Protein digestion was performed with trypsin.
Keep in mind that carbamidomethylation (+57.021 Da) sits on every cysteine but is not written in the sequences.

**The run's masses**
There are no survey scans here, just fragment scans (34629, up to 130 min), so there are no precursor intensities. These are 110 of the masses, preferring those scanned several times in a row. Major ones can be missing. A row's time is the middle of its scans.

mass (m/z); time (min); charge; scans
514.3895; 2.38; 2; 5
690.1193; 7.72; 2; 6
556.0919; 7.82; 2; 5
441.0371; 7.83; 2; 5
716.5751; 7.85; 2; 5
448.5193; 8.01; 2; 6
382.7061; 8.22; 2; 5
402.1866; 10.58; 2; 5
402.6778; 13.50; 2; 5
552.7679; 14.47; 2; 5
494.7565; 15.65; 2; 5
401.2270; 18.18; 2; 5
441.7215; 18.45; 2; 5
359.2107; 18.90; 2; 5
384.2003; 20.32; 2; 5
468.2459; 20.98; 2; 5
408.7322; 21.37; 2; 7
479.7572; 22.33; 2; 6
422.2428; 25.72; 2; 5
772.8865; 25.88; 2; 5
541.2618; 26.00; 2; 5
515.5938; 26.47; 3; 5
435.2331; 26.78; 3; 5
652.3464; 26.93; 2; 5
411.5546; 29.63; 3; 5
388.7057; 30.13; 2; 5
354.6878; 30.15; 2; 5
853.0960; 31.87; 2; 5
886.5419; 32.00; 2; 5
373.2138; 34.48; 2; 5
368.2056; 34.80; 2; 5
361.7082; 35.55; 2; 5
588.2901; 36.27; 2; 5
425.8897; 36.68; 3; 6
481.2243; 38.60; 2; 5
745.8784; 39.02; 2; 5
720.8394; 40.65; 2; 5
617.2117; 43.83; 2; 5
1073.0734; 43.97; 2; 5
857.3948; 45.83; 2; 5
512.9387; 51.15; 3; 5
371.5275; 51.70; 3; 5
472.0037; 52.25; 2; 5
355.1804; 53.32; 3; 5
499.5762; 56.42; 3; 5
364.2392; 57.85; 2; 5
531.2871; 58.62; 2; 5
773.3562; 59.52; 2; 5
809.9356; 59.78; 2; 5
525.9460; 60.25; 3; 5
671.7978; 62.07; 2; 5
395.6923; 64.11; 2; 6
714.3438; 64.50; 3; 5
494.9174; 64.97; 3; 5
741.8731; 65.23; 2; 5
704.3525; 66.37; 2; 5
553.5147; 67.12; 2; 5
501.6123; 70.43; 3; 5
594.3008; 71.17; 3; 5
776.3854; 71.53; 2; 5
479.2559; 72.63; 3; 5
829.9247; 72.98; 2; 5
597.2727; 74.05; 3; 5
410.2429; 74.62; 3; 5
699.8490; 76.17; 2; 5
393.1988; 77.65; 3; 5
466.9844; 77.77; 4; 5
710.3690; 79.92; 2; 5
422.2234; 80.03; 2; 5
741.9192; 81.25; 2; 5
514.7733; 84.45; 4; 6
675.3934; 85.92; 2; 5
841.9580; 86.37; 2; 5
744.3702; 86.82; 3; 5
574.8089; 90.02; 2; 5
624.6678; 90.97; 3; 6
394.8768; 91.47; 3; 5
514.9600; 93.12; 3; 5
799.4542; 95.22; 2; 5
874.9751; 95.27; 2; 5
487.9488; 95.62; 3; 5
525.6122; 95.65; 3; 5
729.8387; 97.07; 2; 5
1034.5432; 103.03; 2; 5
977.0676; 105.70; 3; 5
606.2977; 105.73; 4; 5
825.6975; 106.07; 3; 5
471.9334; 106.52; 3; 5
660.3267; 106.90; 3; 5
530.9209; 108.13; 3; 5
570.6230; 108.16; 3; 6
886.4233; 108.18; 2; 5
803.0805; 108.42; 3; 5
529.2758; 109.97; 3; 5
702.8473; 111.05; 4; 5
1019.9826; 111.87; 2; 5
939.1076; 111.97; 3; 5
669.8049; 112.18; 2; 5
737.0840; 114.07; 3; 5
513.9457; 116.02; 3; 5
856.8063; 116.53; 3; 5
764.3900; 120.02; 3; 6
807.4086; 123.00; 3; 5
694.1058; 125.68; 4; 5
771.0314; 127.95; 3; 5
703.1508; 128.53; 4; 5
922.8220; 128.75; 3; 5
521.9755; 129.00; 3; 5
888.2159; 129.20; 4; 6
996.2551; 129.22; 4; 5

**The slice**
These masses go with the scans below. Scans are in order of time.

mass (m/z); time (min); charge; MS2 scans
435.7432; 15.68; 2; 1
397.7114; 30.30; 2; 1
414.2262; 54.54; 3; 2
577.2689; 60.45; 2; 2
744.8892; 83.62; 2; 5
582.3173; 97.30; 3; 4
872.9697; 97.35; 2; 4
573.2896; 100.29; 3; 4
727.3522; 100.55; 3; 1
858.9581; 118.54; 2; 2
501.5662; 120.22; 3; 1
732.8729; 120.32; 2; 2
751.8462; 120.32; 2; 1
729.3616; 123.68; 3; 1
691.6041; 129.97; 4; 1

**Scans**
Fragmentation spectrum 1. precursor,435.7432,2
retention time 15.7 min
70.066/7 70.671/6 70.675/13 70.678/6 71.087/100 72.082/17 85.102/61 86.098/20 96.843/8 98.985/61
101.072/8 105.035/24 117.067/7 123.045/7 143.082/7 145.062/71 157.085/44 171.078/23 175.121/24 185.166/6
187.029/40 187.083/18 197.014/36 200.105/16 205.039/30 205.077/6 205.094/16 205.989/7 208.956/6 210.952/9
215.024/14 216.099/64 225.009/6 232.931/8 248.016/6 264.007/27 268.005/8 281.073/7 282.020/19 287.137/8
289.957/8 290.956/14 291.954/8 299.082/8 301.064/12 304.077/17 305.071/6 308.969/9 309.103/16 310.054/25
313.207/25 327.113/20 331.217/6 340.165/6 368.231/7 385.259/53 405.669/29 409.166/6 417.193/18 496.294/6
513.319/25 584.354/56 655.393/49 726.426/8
Ion assignments:
y1: 175.121
y3: 385.259
y4: 513.319
y5: 584.354
y6: 655.393
y7: 726.426
b2: 145.062
b3: 216.099
b4: 287.137
y3-NH3: 368.231
y4-NH3: 496.294
b5-H2O: 340.165
a2: 117.067
int(GAA): 200.105
immonium P: 70.066
immonium L/I: 86.098
immonium Q: 101.072
Top candidate: SGAAAQPIR
Reliability: confident

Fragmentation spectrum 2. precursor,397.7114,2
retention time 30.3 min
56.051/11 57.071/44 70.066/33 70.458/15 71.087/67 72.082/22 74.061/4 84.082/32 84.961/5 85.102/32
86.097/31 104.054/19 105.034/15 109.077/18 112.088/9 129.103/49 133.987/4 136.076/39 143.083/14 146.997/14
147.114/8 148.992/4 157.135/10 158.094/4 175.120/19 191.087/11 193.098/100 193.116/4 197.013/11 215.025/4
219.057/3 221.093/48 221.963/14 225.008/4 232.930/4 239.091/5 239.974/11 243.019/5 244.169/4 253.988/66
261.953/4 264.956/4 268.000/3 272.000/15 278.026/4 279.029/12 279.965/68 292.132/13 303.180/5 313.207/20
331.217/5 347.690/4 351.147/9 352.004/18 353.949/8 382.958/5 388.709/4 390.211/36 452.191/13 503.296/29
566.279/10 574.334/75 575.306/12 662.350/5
Ion assignments:
y1: 175.120
y2: 303.180
y3: 390.211
y4: 503.296
y5: 574.334
b2: 221.093
b3: 292.132
y1-NH3: 158.094
a2: 193.098
precursor-H2O^2+: 388.709
immonium L/I: 86.097
immonium R-NH3: 112.088
immonium Y: 136.076
Top candidate: GYALSQR
Reliability: fairly confident

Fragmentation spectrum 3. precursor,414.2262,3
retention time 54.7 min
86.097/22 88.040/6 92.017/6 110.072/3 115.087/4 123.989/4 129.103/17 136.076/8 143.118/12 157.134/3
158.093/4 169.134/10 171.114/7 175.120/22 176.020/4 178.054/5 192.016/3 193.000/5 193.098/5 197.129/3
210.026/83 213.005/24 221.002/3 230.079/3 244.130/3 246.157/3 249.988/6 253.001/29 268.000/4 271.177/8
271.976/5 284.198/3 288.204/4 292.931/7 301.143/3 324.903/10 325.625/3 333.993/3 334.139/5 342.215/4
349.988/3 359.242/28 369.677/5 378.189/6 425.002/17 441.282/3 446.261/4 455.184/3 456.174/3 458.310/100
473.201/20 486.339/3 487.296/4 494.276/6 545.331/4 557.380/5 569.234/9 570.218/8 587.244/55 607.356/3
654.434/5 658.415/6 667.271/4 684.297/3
Ion assignments:
y1: 175.120
y2: 288.204
y3: 359.242
y4: 458.310
y5: 557.380
y6: 654.434
b2: 230.079
b4: 473.201
b5: 587.244
b6: 684.297
y1-NH3: 158.093
y2-NH3: 271.177
y3-NH3: 342.215
y4-NH3: 441.282
b4-NH3: 456.174
b5-H2O: 569.234
b5-NH3: 570.218
b6-NH3: 667.271
b6-NH3^2+: 334.139
a1: 88.040
int(VA-CO): 143.118
int(PV-CO): 169.134
int(VA): 171.114
int(PV): 197.129
int(DK): 244.130
int(VAL): 284.198
immonium L/I: 86.097
Top candidate: DNDKNPVVALR
Reliability: fairly confident

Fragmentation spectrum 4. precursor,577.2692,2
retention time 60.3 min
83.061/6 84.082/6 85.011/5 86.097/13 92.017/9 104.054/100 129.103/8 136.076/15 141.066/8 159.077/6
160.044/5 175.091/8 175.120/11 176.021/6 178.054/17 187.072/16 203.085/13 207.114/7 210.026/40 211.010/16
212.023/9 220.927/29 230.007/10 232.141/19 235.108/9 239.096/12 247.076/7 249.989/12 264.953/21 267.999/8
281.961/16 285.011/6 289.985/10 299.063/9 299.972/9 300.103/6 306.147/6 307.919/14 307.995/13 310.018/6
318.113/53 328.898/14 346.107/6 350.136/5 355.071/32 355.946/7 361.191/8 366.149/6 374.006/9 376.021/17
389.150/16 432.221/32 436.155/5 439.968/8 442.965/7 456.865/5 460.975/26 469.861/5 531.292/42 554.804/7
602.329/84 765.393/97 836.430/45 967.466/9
Ion assignments:
y1: 175.120
y2: 232.141
y4: 432.221
y5: 531.292
y6: 602.329
y7: 765.393
y8: 836.430
y9: 967.466
b2: 187.072
b3: 318.113
b4: 389.150
b3-H2O: 300.103
a2: 159.077
int(MA-CO): 175.091
int(MA): 203.085
int(AY-CO): 207.114
int(AY): 235.108
int(DM): 247.076
int(AYA): 306.147
int(MAY): 366.149
immonium M: 104.054
immonium Y: 136.076
Top candidate: ADMAYAVAEGR
Reliability: confident

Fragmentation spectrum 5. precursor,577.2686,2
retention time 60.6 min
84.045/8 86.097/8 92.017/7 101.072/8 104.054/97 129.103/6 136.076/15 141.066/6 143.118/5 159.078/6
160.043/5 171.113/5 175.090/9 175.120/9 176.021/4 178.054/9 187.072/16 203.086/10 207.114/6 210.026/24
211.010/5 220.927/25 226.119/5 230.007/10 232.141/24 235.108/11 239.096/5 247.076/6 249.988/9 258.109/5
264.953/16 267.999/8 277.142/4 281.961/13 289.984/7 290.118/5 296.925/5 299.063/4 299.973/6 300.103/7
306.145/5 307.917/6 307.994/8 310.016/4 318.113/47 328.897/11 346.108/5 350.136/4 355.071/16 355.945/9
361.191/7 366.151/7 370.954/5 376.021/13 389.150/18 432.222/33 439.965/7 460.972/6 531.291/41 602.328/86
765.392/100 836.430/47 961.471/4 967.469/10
The same precursor as scan 4 and at about the same time. The peaks in common include scan 4's y1, y2, y4, y5, y6, y7, y8 and y9.
Ion assignments:
y1: 175.120
y2: 232.141
y4: 432.222
y5: 531.291
y6: 602.328
y7: 765.392
y8: 836.430
y9: 967.469
b2: 187.072
b3: 318.113
b4: 389.150
b3-H2O: 300.103
a2: 159.078
a3: 290.118
int(AV-CO): 143.118
int(AV): 171.113
int(MA-CO): 175.090
int(MA): 203.086
int(AY-CO): 207.114
int(AY): 235.108
int(DM): 247.076
int(AEG): 258.109
int(AYA): 306.145
int(MAY): 366.151
immonium E-H2O: 84.045
immonium M: 104.054
immonium Y: 136.076
Top candidate: ADMAYAVAEGR
Reliability: confident

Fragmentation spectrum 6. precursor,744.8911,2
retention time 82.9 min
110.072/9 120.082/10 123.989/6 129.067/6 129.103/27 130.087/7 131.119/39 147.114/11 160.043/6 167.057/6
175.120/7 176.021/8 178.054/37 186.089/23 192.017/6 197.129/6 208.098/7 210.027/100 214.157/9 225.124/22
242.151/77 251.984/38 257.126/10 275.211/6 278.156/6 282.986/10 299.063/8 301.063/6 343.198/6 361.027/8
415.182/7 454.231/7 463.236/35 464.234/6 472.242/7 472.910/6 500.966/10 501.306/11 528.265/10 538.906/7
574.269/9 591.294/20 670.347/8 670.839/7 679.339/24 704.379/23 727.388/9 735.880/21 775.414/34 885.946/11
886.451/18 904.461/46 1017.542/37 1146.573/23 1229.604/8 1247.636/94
Ion assignments:
y1: 147.114
y2: 278.156
y4: 463.236
y5: 591.294
y6: 704.379
y7: 775.414
y8: 904.461
y9: 1017.542
y11: 1247.636
b2: 242.151
b3: 343.198
b4: 472.242
y1-H2O: 129.103
y1-NH3: 130.087
y5-NH3: 574.269
y8-H2O: 886.451
y12-H2O^2+: 679.339
b2-NH3: 225.124
b4-H2O: 454.231
a2: 214.157
precursor-H2O^2+: 735.880
int(QG): 186.089
Top candidate: IQTEIEALQGQMK
Reliability: confident

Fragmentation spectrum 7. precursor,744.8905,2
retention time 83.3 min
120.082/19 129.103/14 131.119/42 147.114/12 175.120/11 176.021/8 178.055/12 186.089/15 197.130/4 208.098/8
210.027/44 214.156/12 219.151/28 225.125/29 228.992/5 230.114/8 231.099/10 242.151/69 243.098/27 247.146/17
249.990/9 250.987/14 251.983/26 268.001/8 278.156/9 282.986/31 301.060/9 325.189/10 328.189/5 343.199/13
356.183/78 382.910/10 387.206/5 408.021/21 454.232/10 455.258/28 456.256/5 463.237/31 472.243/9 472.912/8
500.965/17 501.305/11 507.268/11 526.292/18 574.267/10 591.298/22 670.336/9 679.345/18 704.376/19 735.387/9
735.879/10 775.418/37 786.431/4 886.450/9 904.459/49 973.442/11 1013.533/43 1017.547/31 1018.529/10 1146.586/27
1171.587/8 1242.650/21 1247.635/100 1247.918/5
The same precursor as scan 6 and at about the same time. Recurring here: that scan's y2, y4, y5, y6, y7, y8, y9 and y11.
Ion assignments:
y1: 147.114
y2: 278.156
y4: 463.237
y5: 591.298
y6: 704.376
y7: 775.418
y8: 904.459
y9: 1017.547
y10: 1146.586
y11: 1247.635
b2: 242.151
b3: 343.199
b4: 472.243
y1-H2O: 129.103
y5-NH3: 574.267
y8-H2O: 886.450
y12-H2O^2+: 679.345
b2-NH3: 225.125
b3-H2O: 325.189
b4-H2O: 454.232
a2: 214.156
int(QG): 186.089
int(QT): 230.114
int(TE): 231.099
Top candidate: IQTEIEALQGQMK
Reliability: confident

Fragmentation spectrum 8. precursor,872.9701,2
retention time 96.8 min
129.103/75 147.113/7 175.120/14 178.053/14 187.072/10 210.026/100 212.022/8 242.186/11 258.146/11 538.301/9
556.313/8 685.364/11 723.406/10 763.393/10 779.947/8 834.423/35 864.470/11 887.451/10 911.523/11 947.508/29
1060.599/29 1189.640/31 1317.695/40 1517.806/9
Ion assignments:
y1: 147.113
y7: 763.393
y8: 834.423
y9: 947.508
y10: 1060.599
y11: 1189.640
y12: 1317.695
y13^2+: 723.406
y14^2+: 779.947
b2: 187.072
b5: 556.313
b6: 685.364
b8: 911.523
y1-H2O: 129.103
y2-H2O: 258.146
b5-H2O: 538.301
precursor-NH3^2+: 864.470
int(LK): 242.186
Top candidate: GELKQELLATTADVEK
Reliability: confident

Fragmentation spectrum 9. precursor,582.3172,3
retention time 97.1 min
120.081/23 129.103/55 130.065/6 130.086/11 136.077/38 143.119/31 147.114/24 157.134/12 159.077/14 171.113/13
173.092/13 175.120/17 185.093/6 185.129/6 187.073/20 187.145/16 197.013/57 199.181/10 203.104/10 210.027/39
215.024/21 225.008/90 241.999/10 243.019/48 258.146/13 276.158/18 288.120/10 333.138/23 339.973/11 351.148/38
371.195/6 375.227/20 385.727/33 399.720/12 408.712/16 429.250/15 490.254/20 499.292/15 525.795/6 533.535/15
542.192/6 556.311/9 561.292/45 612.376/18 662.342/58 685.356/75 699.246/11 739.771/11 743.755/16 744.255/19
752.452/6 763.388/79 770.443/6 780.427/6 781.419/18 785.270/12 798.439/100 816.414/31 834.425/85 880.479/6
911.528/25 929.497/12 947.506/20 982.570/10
Same neutral mass as scan 8, at another charge and at about the same time. The peaks in common include scan 8's b2, b5, b6, b8, y1, y7, y8 and y9.
Ion assignments:
y1: 147.114
y2: 276.158
y3: 375.227
y4: 490.254
y5: 561.292
y6: 662.342
y7: 763.388
y8: 834.425
y9: 947.506
b2: 187.073
b5: 556.311
b6: 685.356
b7: 798.439
b7^2+: 399.720
b8: 911.528
b9: 982.570
y1-H2O: 129.103
y1-NH3: 130.086
y2-H2O: 258.146
y8-H2O: 816.414
y8-H2O^2+: 408.712
y9-H2O: 929.497
b7-H2O: 780.427
b7-NH3: 781.419
a2: 159.077
a7: 770.443
int(LA-CO): 157.134
int(AT): 173.092
int(TT-H2O): 185.093
int(LA): 185.129
int(TT): 203.104
int(TAD): 288.120
int(QEL): 371.195
int(ELKQ): 499.292
Top candidate: GELKQELLATTADVEK
Reliability: confident

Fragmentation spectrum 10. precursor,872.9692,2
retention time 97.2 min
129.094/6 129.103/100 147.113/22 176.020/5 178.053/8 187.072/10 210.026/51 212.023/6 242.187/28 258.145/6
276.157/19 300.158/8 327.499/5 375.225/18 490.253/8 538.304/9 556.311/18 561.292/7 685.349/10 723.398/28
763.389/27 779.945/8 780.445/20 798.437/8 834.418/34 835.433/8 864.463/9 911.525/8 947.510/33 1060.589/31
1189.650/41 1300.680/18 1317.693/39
Same precursor as scan 8 and at about the same time. Recurring here: that scan's y7, y8, y9, y10, y11, y12, y13^2+ and y14^2+.
Ion assignments:
y1: 147.113
y2: 276.157
y3: 375.225
y4: 490.253
y5: 561.292
y7: 763.389
y8: 834.418
y9: 947.510
y10: 1060.589
y11: 1189.650
y12: 1317.693
y13^2+: 723.398
y14^2+: 779.945
b2: 187.072
b3: 300.158
b5: 556.311
b6: 685.349
b7: 798.437
b8: 911.525
y1-H2O: 129.103
y2-H2O: 258.145
y12-NH3: 1300.680
b5-H2O: 538.304
precursor-NH3^2+: 864.463
int(LK): 242.187
Top candidate: GELKQELLATTADVEK
Reliability: confident

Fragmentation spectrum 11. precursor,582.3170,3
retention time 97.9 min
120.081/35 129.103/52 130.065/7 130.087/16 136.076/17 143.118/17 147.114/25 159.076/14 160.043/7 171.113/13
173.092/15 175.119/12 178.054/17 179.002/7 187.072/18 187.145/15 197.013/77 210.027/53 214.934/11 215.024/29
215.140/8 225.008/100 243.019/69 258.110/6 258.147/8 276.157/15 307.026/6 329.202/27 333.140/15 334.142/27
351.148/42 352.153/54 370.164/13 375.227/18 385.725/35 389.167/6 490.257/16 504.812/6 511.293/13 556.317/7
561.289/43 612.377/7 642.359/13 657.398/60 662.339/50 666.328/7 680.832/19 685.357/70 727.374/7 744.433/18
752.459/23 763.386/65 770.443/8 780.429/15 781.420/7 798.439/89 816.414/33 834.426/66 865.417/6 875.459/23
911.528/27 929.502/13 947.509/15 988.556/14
Same precursor as scan 9. The peaks in common include scan 9's y2, y3, y4, y5, y6, y7, y8 and y9.
Ion assignments:
y1: 147.114
y2: 276.157
y3: 375.227
y4: 490.257
y5: 561.289
y6: 662.339
y7: 763.386
y8: 834.426
y9: 947.509
b2: 187.072
b5: 556.317
b6: 685.357
b7: 798.439
b8: 911.528
y1-H2O: 129.103
y1-NH3: 130.087
y2-H2O: 258.147
y8-H2O: 816.414
y9-H2O: 929.502
b7-H2O: 780.429
b7-NH3: 781.420
a2: 159.076
a7: 770.443
int(TTAD): 389.167
Top candidate: GELKQELLATTADVEK
Reliability: confident

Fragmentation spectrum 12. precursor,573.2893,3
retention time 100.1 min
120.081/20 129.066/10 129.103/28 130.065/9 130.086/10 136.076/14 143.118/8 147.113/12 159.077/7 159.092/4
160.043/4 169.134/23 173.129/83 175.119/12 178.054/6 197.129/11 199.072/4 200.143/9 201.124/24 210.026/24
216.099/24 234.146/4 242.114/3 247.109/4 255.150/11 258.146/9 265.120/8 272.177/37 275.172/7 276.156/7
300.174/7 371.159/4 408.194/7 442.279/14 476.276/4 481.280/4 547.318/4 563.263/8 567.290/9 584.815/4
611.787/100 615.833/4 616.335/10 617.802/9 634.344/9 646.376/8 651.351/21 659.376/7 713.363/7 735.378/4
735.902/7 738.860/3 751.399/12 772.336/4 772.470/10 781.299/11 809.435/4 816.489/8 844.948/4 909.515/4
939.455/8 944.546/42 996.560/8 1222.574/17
Ion assignments:
y1: 175.119
y2: 272.177
y4: 442.279
y9: 939.455
y11^2+: 563.263
y12: 1222.574
y12^2+: 611.787
b2: 300.174
y2-NH3: 255.150
precursor-H2O^3+: 567.290
immonium W: 159.092
Top candidate: WIPVPGEGGHMDIGPR
Reliability: fairly confident

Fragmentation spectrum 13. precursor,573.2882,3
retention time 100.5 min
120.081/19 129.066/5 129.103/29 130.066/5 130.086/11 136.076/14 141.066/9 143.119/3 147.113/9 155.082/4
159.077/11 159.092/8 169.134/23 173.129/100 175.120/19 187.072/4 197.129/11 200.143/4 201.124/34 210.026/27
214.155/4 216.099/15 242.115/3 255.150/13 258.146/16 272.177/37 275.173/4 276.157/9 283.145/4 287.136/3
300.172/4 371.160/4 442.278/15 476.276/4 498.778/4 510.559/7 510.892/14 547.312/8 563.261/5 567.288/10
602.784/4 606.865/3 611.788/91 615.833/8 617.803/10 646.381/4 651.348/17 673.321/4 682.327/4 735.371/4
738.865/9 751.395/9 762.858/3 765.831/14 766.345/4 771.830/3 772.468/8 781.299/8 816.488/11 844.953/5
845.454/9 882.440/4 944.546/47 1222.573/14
The same precursor as scan 12 and at about the same time. Shared peaks include scan 12's b2, y1, y2, y4, y11^2+, y12 and y12^2+.
Ion assignments:
y1: 175.120
y2: 272.177
y4: 442.278
y8: 882.440
y11^2+: 563.261
y12: 1222.573
y12^2+: 611.788
b2: 300.172
y2-NH3: 255.150
y12-H2O^2+: 602.784
precursor-H2O^3+: 567.288
immonium W: 159.092
Top candidate: WIPVPGEGGHMDIGPR
Reliability: fairly confident
Probable co-eluting peptide: TVGAGIVASIKE/2 at m/z 572.83, with b2 201.124, b3 258.146, y2 276.157, y4 476.276, y5 547.312, y6 646.381, y8 816.488, y10 944.546

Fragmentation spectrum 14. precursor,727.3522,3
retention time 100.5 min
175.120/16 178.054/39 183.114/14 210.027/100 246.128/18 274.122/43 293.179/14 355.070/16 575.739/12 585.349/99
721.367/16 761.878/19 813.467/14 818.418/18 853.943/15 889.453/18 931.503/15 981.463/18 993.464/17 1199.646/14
Ion assignments:
y5: 585.349
y5^2+: 293.179
y7: 813.467
y11: 1199.646
y13^2+: 761.878
y14^2+: 818.418
y15^2+: 853.943
y16^2+: 889.453
b2: 274.122
a2: 246.128
precursor-H2O^3+: 721.367
Top candidate: LCEAAICYTGDILDPNRAK
Reliability: fairly confident

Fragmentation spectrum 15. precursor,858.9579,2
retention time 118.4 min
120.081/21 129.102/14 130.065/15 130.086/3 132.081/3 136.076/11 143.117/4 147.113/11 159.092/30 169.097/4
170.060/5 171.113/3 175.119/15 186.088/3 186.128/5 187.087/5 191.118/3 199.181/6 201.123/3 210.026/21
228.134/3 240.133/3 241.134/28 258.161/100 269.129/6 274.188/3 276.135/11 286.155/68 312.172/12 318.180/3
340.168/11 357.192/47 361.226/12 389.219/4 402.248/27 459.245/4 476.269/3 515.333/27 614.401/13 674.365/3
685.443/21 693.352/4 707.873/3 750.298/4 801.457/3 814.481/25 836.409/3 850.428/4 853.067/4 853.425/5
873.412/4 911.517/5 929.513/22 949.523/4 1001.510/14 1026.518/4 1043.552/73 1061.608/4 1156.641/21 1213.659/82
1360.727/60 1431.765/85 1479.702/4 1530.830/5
Ion assignments:
y1: 175.119
y2: 274.188
y4: 402.248
y5: 515.333
y6: 614.401
y7: 685.443
y8: 814.481
y9: 929.513
y10: 1043.552
y11: 1156.641
y12: 1213.659
y13: 1360.727
y14: 1431.765
y15: 1530.830
b2: 286.155
b3: 357.192
b6: 674.365
y10-NH3: 1026.518
y14-NH3^2+: 707.873
a2: 258.161
int(VA-CO): 143.117
int(VA): 171.113
int(LN): 228.134
int(AFG): 276.135
int(VAF): 318.180
int(AFGL): 389.219
immonium F: 120.081
immonium W: 159.092
Top candidate: WVAFGLNDEAVLGAVR
Reliability: confident

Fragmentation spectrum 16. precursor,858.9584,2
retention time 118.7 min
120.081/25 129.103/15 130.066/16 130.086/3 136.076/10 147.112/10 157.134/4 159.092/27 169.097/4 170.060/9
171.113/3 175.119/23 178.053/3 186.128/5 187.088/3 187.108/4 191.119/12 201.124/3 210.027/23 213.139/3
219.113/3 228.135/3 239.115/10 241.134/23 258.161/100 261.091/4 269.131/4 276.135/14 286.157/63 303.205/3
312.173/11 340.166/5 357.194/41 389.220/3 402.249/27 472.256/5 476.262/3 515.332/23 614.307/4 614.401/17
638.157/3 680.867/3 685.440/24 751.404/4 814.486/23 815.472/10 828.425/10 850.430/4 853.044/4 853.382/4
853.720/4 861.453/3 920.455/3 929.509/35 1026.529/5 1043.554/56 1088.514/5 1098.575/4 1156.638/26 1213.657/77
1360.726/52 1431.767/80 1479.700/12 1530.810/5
The same precursor as scan 15 and at about the same time. Shared peaks include scan 15's y7, y8, y9, y10, y11, y12, y13 and y14.
Ion assignments:
y1: 175.119
y4: 402.249
y5: 515.332
y6: 614.401
y7: 685.440
y8: 814.486
y9: 929.509
y10: 1043.554
y11: 1156.638
y12: 1213.657
y13: 1360.726
y13^2+: 680.867
y14: 1431.767
b2: 286.157
b3: 357.194
y10-NH3: 1026.529
a2: 258.161
int(VA): 171.113
int(AF-CO): 191.119
int(AF): 219.113
int(LN): 228.135
int(AFG): 276.135
int(AFGL): 389.220
immonium F: 120.081
immonium W: 159.092
Top candidate: WVAFGLNDEAVLGAVR
Reliability: confident

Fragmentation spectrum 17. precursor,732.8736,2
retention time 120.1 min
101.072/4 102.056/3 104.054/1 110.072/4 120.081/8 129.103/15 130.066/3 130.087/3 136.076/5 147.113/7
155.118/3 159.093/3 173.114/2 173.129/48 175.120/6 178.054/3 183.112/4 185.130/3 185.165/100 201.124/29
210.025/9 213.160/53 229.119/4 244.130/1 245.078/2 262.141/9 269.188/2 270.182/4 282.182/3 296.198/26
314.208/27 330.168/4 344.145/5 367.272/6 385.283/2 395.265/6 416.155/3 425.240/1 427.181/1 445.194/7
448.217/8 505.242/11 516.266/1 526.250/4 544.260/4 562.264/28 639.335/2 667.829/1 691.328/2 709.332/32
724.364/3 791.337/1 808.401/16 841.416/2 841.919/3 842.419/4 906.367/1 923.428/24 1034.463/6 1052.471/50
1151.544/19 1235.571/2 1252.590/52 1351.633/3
Ion assignments:
y1: 147.113
y2: 262.141
y3: 448.217
y4: 505.242
y5: 562.264
y6: 709.332
y7: 808.401
y8: 923.428
y9: 1052.471
y10: 1151.544
y11: 1252.590
b2: 213.160
b3: 314.208
y1-H2O: 129.103
y1-NH3: 130.087
y2-H2O: 244.130
y6-H2O: 691.328
y9-H2O: 1034.463
y11-NH3: 1235.571
b3-H2O: 296.198
b4-H2O: 395.265
b6-H2O: 639.335
a2: 185.165
precursor-NH3^2+: 724.364
int(VT-CO): 173.129
int(VT-H2O): 183.112
int(VT): 201.124
int(VE): 229.119
int(ED): 245.078
int(TVE): 330.168
int(VED): 344.145
int(GGWD): 416.155
int(TVED): 445.194
immonium E: 102.056
immonium F: 120.081
immonium W: 159.093
Top candidate: LVTVEDVFGGWDK
Reliability: confident

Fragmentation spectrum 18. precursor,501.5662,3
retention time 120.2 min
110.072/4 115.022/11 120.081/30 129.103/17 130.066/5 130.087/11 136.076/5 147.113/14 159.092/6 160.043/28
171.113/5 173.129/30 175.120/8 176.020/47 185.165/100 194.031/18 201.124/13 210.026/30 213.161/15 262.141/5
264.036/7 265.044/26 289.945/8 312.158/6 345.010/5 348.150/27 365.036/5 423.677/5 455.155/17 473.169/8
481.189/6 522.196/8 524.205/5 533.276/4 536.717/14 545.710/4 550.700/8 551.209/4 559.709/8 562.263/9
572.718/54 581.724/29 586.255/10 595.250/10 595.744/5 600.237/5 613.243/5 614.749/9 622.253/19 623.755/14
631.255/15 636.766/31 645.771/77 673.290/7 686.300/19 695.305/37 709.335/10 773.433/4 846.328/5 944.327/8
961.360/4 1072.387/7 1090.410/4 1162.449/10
Against scan 17, this peptide measures about 37.94 Da heavier. Recurring here: scan 17's b2, y1, y2, y5 and y6. Shifted by that mass: scan 17's y8 to 961.360, y9 to 1090.410.
Ion assignments:
y1: 147.113
y2: 262.141
y5: 562.263
y6: 709.335
y8: 961.360
y8^2+: 481.189
y9: 1090.410
y9^2+: 545.710
y10^2+: 595.250
y11^2+: 645.771
b2: 213.161
b6: 695.305
y1-H2O: 129.103
y1-NH3: 130.087
y9-H2O: 1072.387
y11-H2O^2+: 636.766
y12-H2O^2+: 686.300
a2: 185.165
int(VT-CO): 173.129
int(VT): 201.124
immonium F: 120.081
immonium W: 159.092
Top candidate: LVTVEDVFGGWDK + a calcium ion in place of two protons (+37.947 Da) (site open)
Reliability: fairly confident

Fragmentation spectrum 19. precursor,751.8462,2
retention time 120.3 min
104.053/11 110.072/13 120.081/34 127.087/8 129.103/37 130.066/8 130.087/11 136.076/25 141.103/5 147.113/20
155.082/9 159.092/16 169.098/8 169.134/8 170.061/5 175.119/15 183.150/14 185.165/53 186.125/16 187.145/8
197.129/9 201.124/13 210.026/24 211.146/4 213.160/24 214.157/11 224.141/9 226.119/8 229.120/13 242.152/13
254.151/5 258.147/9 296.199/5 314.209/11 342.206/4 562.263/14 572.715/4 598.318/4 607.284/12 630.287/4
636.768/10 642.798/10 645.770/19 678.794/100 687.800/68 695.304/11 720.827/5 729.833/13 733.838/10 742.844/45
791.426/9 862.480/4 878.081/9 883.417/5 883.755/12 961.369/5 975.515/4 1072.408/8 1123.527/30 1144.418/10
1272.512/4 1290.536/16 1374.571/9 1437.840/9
Same neutral mass as scan 18, in a different charge state and at about the same time. Recurring here: scan 18's b2, y1, y5, y8 and y11^2+.
Ion assignments:
y1: 147.113
y5: 562.263
y8: 961.369
y11: 1290.536
y11^2+: 645.770
b2: 213.160
b3: 314.209
y1-H2O: 129.103
y1-NH3: 130.087
y9-H2O: 1072.408
y11-H2O^2+: 636.768
b3-H2O: 296.199
a2: 185.165
precursor-H2O^2+: 742.844
immonium F: 120.081
immonium W: 159.092
Top candidate: LVTVEDVFGGWDK + a calcium ion in place of two protons (+37.947 Da) (site open)
Reliability: fairly confident

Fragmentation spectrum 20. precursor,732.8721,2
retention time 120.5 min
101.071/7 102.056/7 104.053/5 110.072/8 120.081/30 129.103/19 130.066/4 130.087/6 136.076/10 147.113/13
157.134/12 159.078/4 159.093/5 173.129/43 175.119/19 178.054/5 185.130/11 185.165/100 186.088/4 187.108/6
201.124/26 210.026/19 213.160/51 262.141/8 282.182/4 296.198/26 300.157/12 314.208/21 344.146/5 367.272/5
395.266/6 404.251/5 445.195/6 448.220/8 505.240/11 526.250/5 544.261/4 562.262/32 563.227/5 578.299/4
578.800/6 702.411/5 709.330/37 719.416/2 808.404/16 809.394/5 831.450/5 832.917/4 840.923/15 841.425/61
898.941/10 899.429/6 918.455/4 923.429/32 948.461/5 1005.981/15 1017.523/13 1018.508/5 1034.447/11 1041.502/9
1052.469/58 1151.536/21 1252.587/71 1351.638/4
Same precursor as scan 17 and at about the same time. Shared peaks include scan 17's y4, y5, y6, y7, y8, y9, y10 and y11.
Ion assignments:
y1: 147.113
y2: 262.141
y3: 448.220
y4: 505.240
y5: 562.262
y6: 709.330
y7: 808.404
y8: 923.429
y9: 1052.469
y10: 1151.536
y11: 1252.587
b2: 213.160
b3: 314.208
b10: 1017.523
y1-H2O: 129.103
y1-NH3: 130.087
b3-H2O: 296.198
b4-H2O: 395.266
a2: 185.165
int(VT-CO): 173.129
int(VT): 201.124
int(VED): 344.146
int(TVED): 445.195
immonium E: 102.056
immonium F: 120.081
immonium W: 159.093
Top candidate: LVTVEDVFGGWDK
Reliability: confident

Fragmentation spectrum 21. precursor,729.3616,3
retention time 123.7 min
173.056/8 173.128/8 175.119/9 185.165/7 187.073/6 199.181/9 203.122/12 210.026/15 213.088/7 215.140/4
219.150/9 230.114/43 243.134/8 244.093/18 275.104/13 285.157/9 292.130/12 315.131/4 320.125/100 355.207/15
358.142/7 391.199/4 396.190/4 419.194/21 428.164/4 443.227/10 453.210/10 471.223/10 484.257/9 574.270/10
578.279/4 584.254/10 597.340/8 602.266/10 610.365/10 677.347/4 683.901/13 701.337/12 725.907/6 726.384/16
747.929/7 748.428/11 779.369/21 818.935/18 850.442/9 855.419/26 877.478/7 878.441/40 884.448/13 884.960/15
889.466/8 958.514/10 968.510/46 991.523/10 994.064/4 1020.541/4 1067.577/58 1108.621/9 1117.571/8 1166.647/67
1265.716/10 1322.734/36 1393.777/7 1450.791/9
Ion assignments:
y3: 355.207
y4: 484.257
y5: 597.340
y6: 726.384
y7: 855.419
y8: 968.510
y9: 1067.577
y10: 1166.647
y11: 1265.716
y12: 1322.734
y13: 1393.777
y14: 1450.791
y14^2+: 725.907
y16^2+: 818.935
y17^2+: 884.448
b2: 173.056
b3: 320.125
b4: 419.194
a3: 292.130
a4: 391.199
int(GE): 187.073
int(LE-CO): 215.140
int(LE): 243.134
int(GEG): 244.093
int(GAGV): 285.157
int(GEGA): 315.131
Top candidate: DGFVMGEGAGVVVLEELEHAK
Reliability: confident

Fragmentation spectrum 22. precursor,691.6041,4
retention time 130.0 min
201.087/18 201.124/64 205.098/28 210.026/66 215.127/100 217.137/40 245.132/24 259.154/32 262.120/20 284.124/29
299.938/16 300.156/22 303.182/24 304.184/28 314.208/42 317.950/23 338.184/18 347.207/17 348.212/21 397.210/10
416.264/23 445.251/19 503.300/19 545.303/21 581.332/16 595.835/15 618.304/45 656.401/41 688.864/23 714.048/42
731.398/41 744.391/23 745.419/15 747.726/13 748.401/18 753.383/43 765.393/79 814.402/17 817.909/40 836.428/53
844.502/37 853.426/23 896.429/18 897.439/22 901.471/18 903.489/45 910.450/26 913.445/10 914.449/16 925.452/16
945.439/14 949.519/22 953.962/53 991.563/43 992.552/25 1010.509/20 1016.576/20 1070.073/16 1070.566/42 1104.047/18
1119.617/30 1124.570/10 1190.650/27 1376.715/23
Ion assignments:
y4: 503.300
y6: 731.398
y7: 844.502
y8: 991.563
y9: 1119.617
y10: 1190.650
y10^2+: 595.835
y12: 1376.715
y12^2+: 688.864
y13^2+: 753.383
y14^2+: 817.909
y15^2+: 853.426
y17^2+: 925.452
y18^2+: 953.962
y19^2+: 1010.509
b2: 201.124
b3: 314.208
b4: 445.251
b7: 744.391
y18-NH3^2+: 945.439
int(IGE): 300.156
Top candidate: SIIMIGEIGGSAEEDAAQFLIDEAKR
Reliability: confident

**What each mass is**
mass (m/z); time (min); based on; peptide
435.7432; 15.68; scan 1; SGAAAQPIR
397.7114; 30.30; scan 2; GYALSQR
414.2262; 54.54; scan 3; DNDKNPVVALR
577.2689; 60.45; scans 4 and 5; ADMAYAVAEGR
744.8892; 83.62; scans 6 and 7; IQTEIEALQGQMK
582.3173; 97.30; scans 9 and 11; GELKQELLATTADVEK
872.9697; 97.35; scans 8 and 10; GELKQELLATTADVEK
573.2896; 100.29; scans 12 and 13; WIPVPGEGGHMDIGPR
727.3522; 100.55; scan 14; LCEAAICYTGDILDPNRAK
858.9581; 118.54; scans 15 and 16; WVAFGLNDEAVLGAVR
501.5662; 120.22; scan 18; LVTVEDVFGGWDK plus a calcium ion in place of two protons (+37.947 Da), site not determined
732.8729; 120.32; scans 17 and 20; LVTVEDVFGGWDK
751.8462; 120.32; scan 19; LVTVEDVFGGWDK with a calcium ion in place of two protons (+37.947 Da); the site is not settled
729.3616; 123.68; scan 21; DGFVMGEGAGVVVLEELEHAK
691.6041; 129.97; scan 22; SIIMIGEIGGSAEEDAAQFLIDEAKR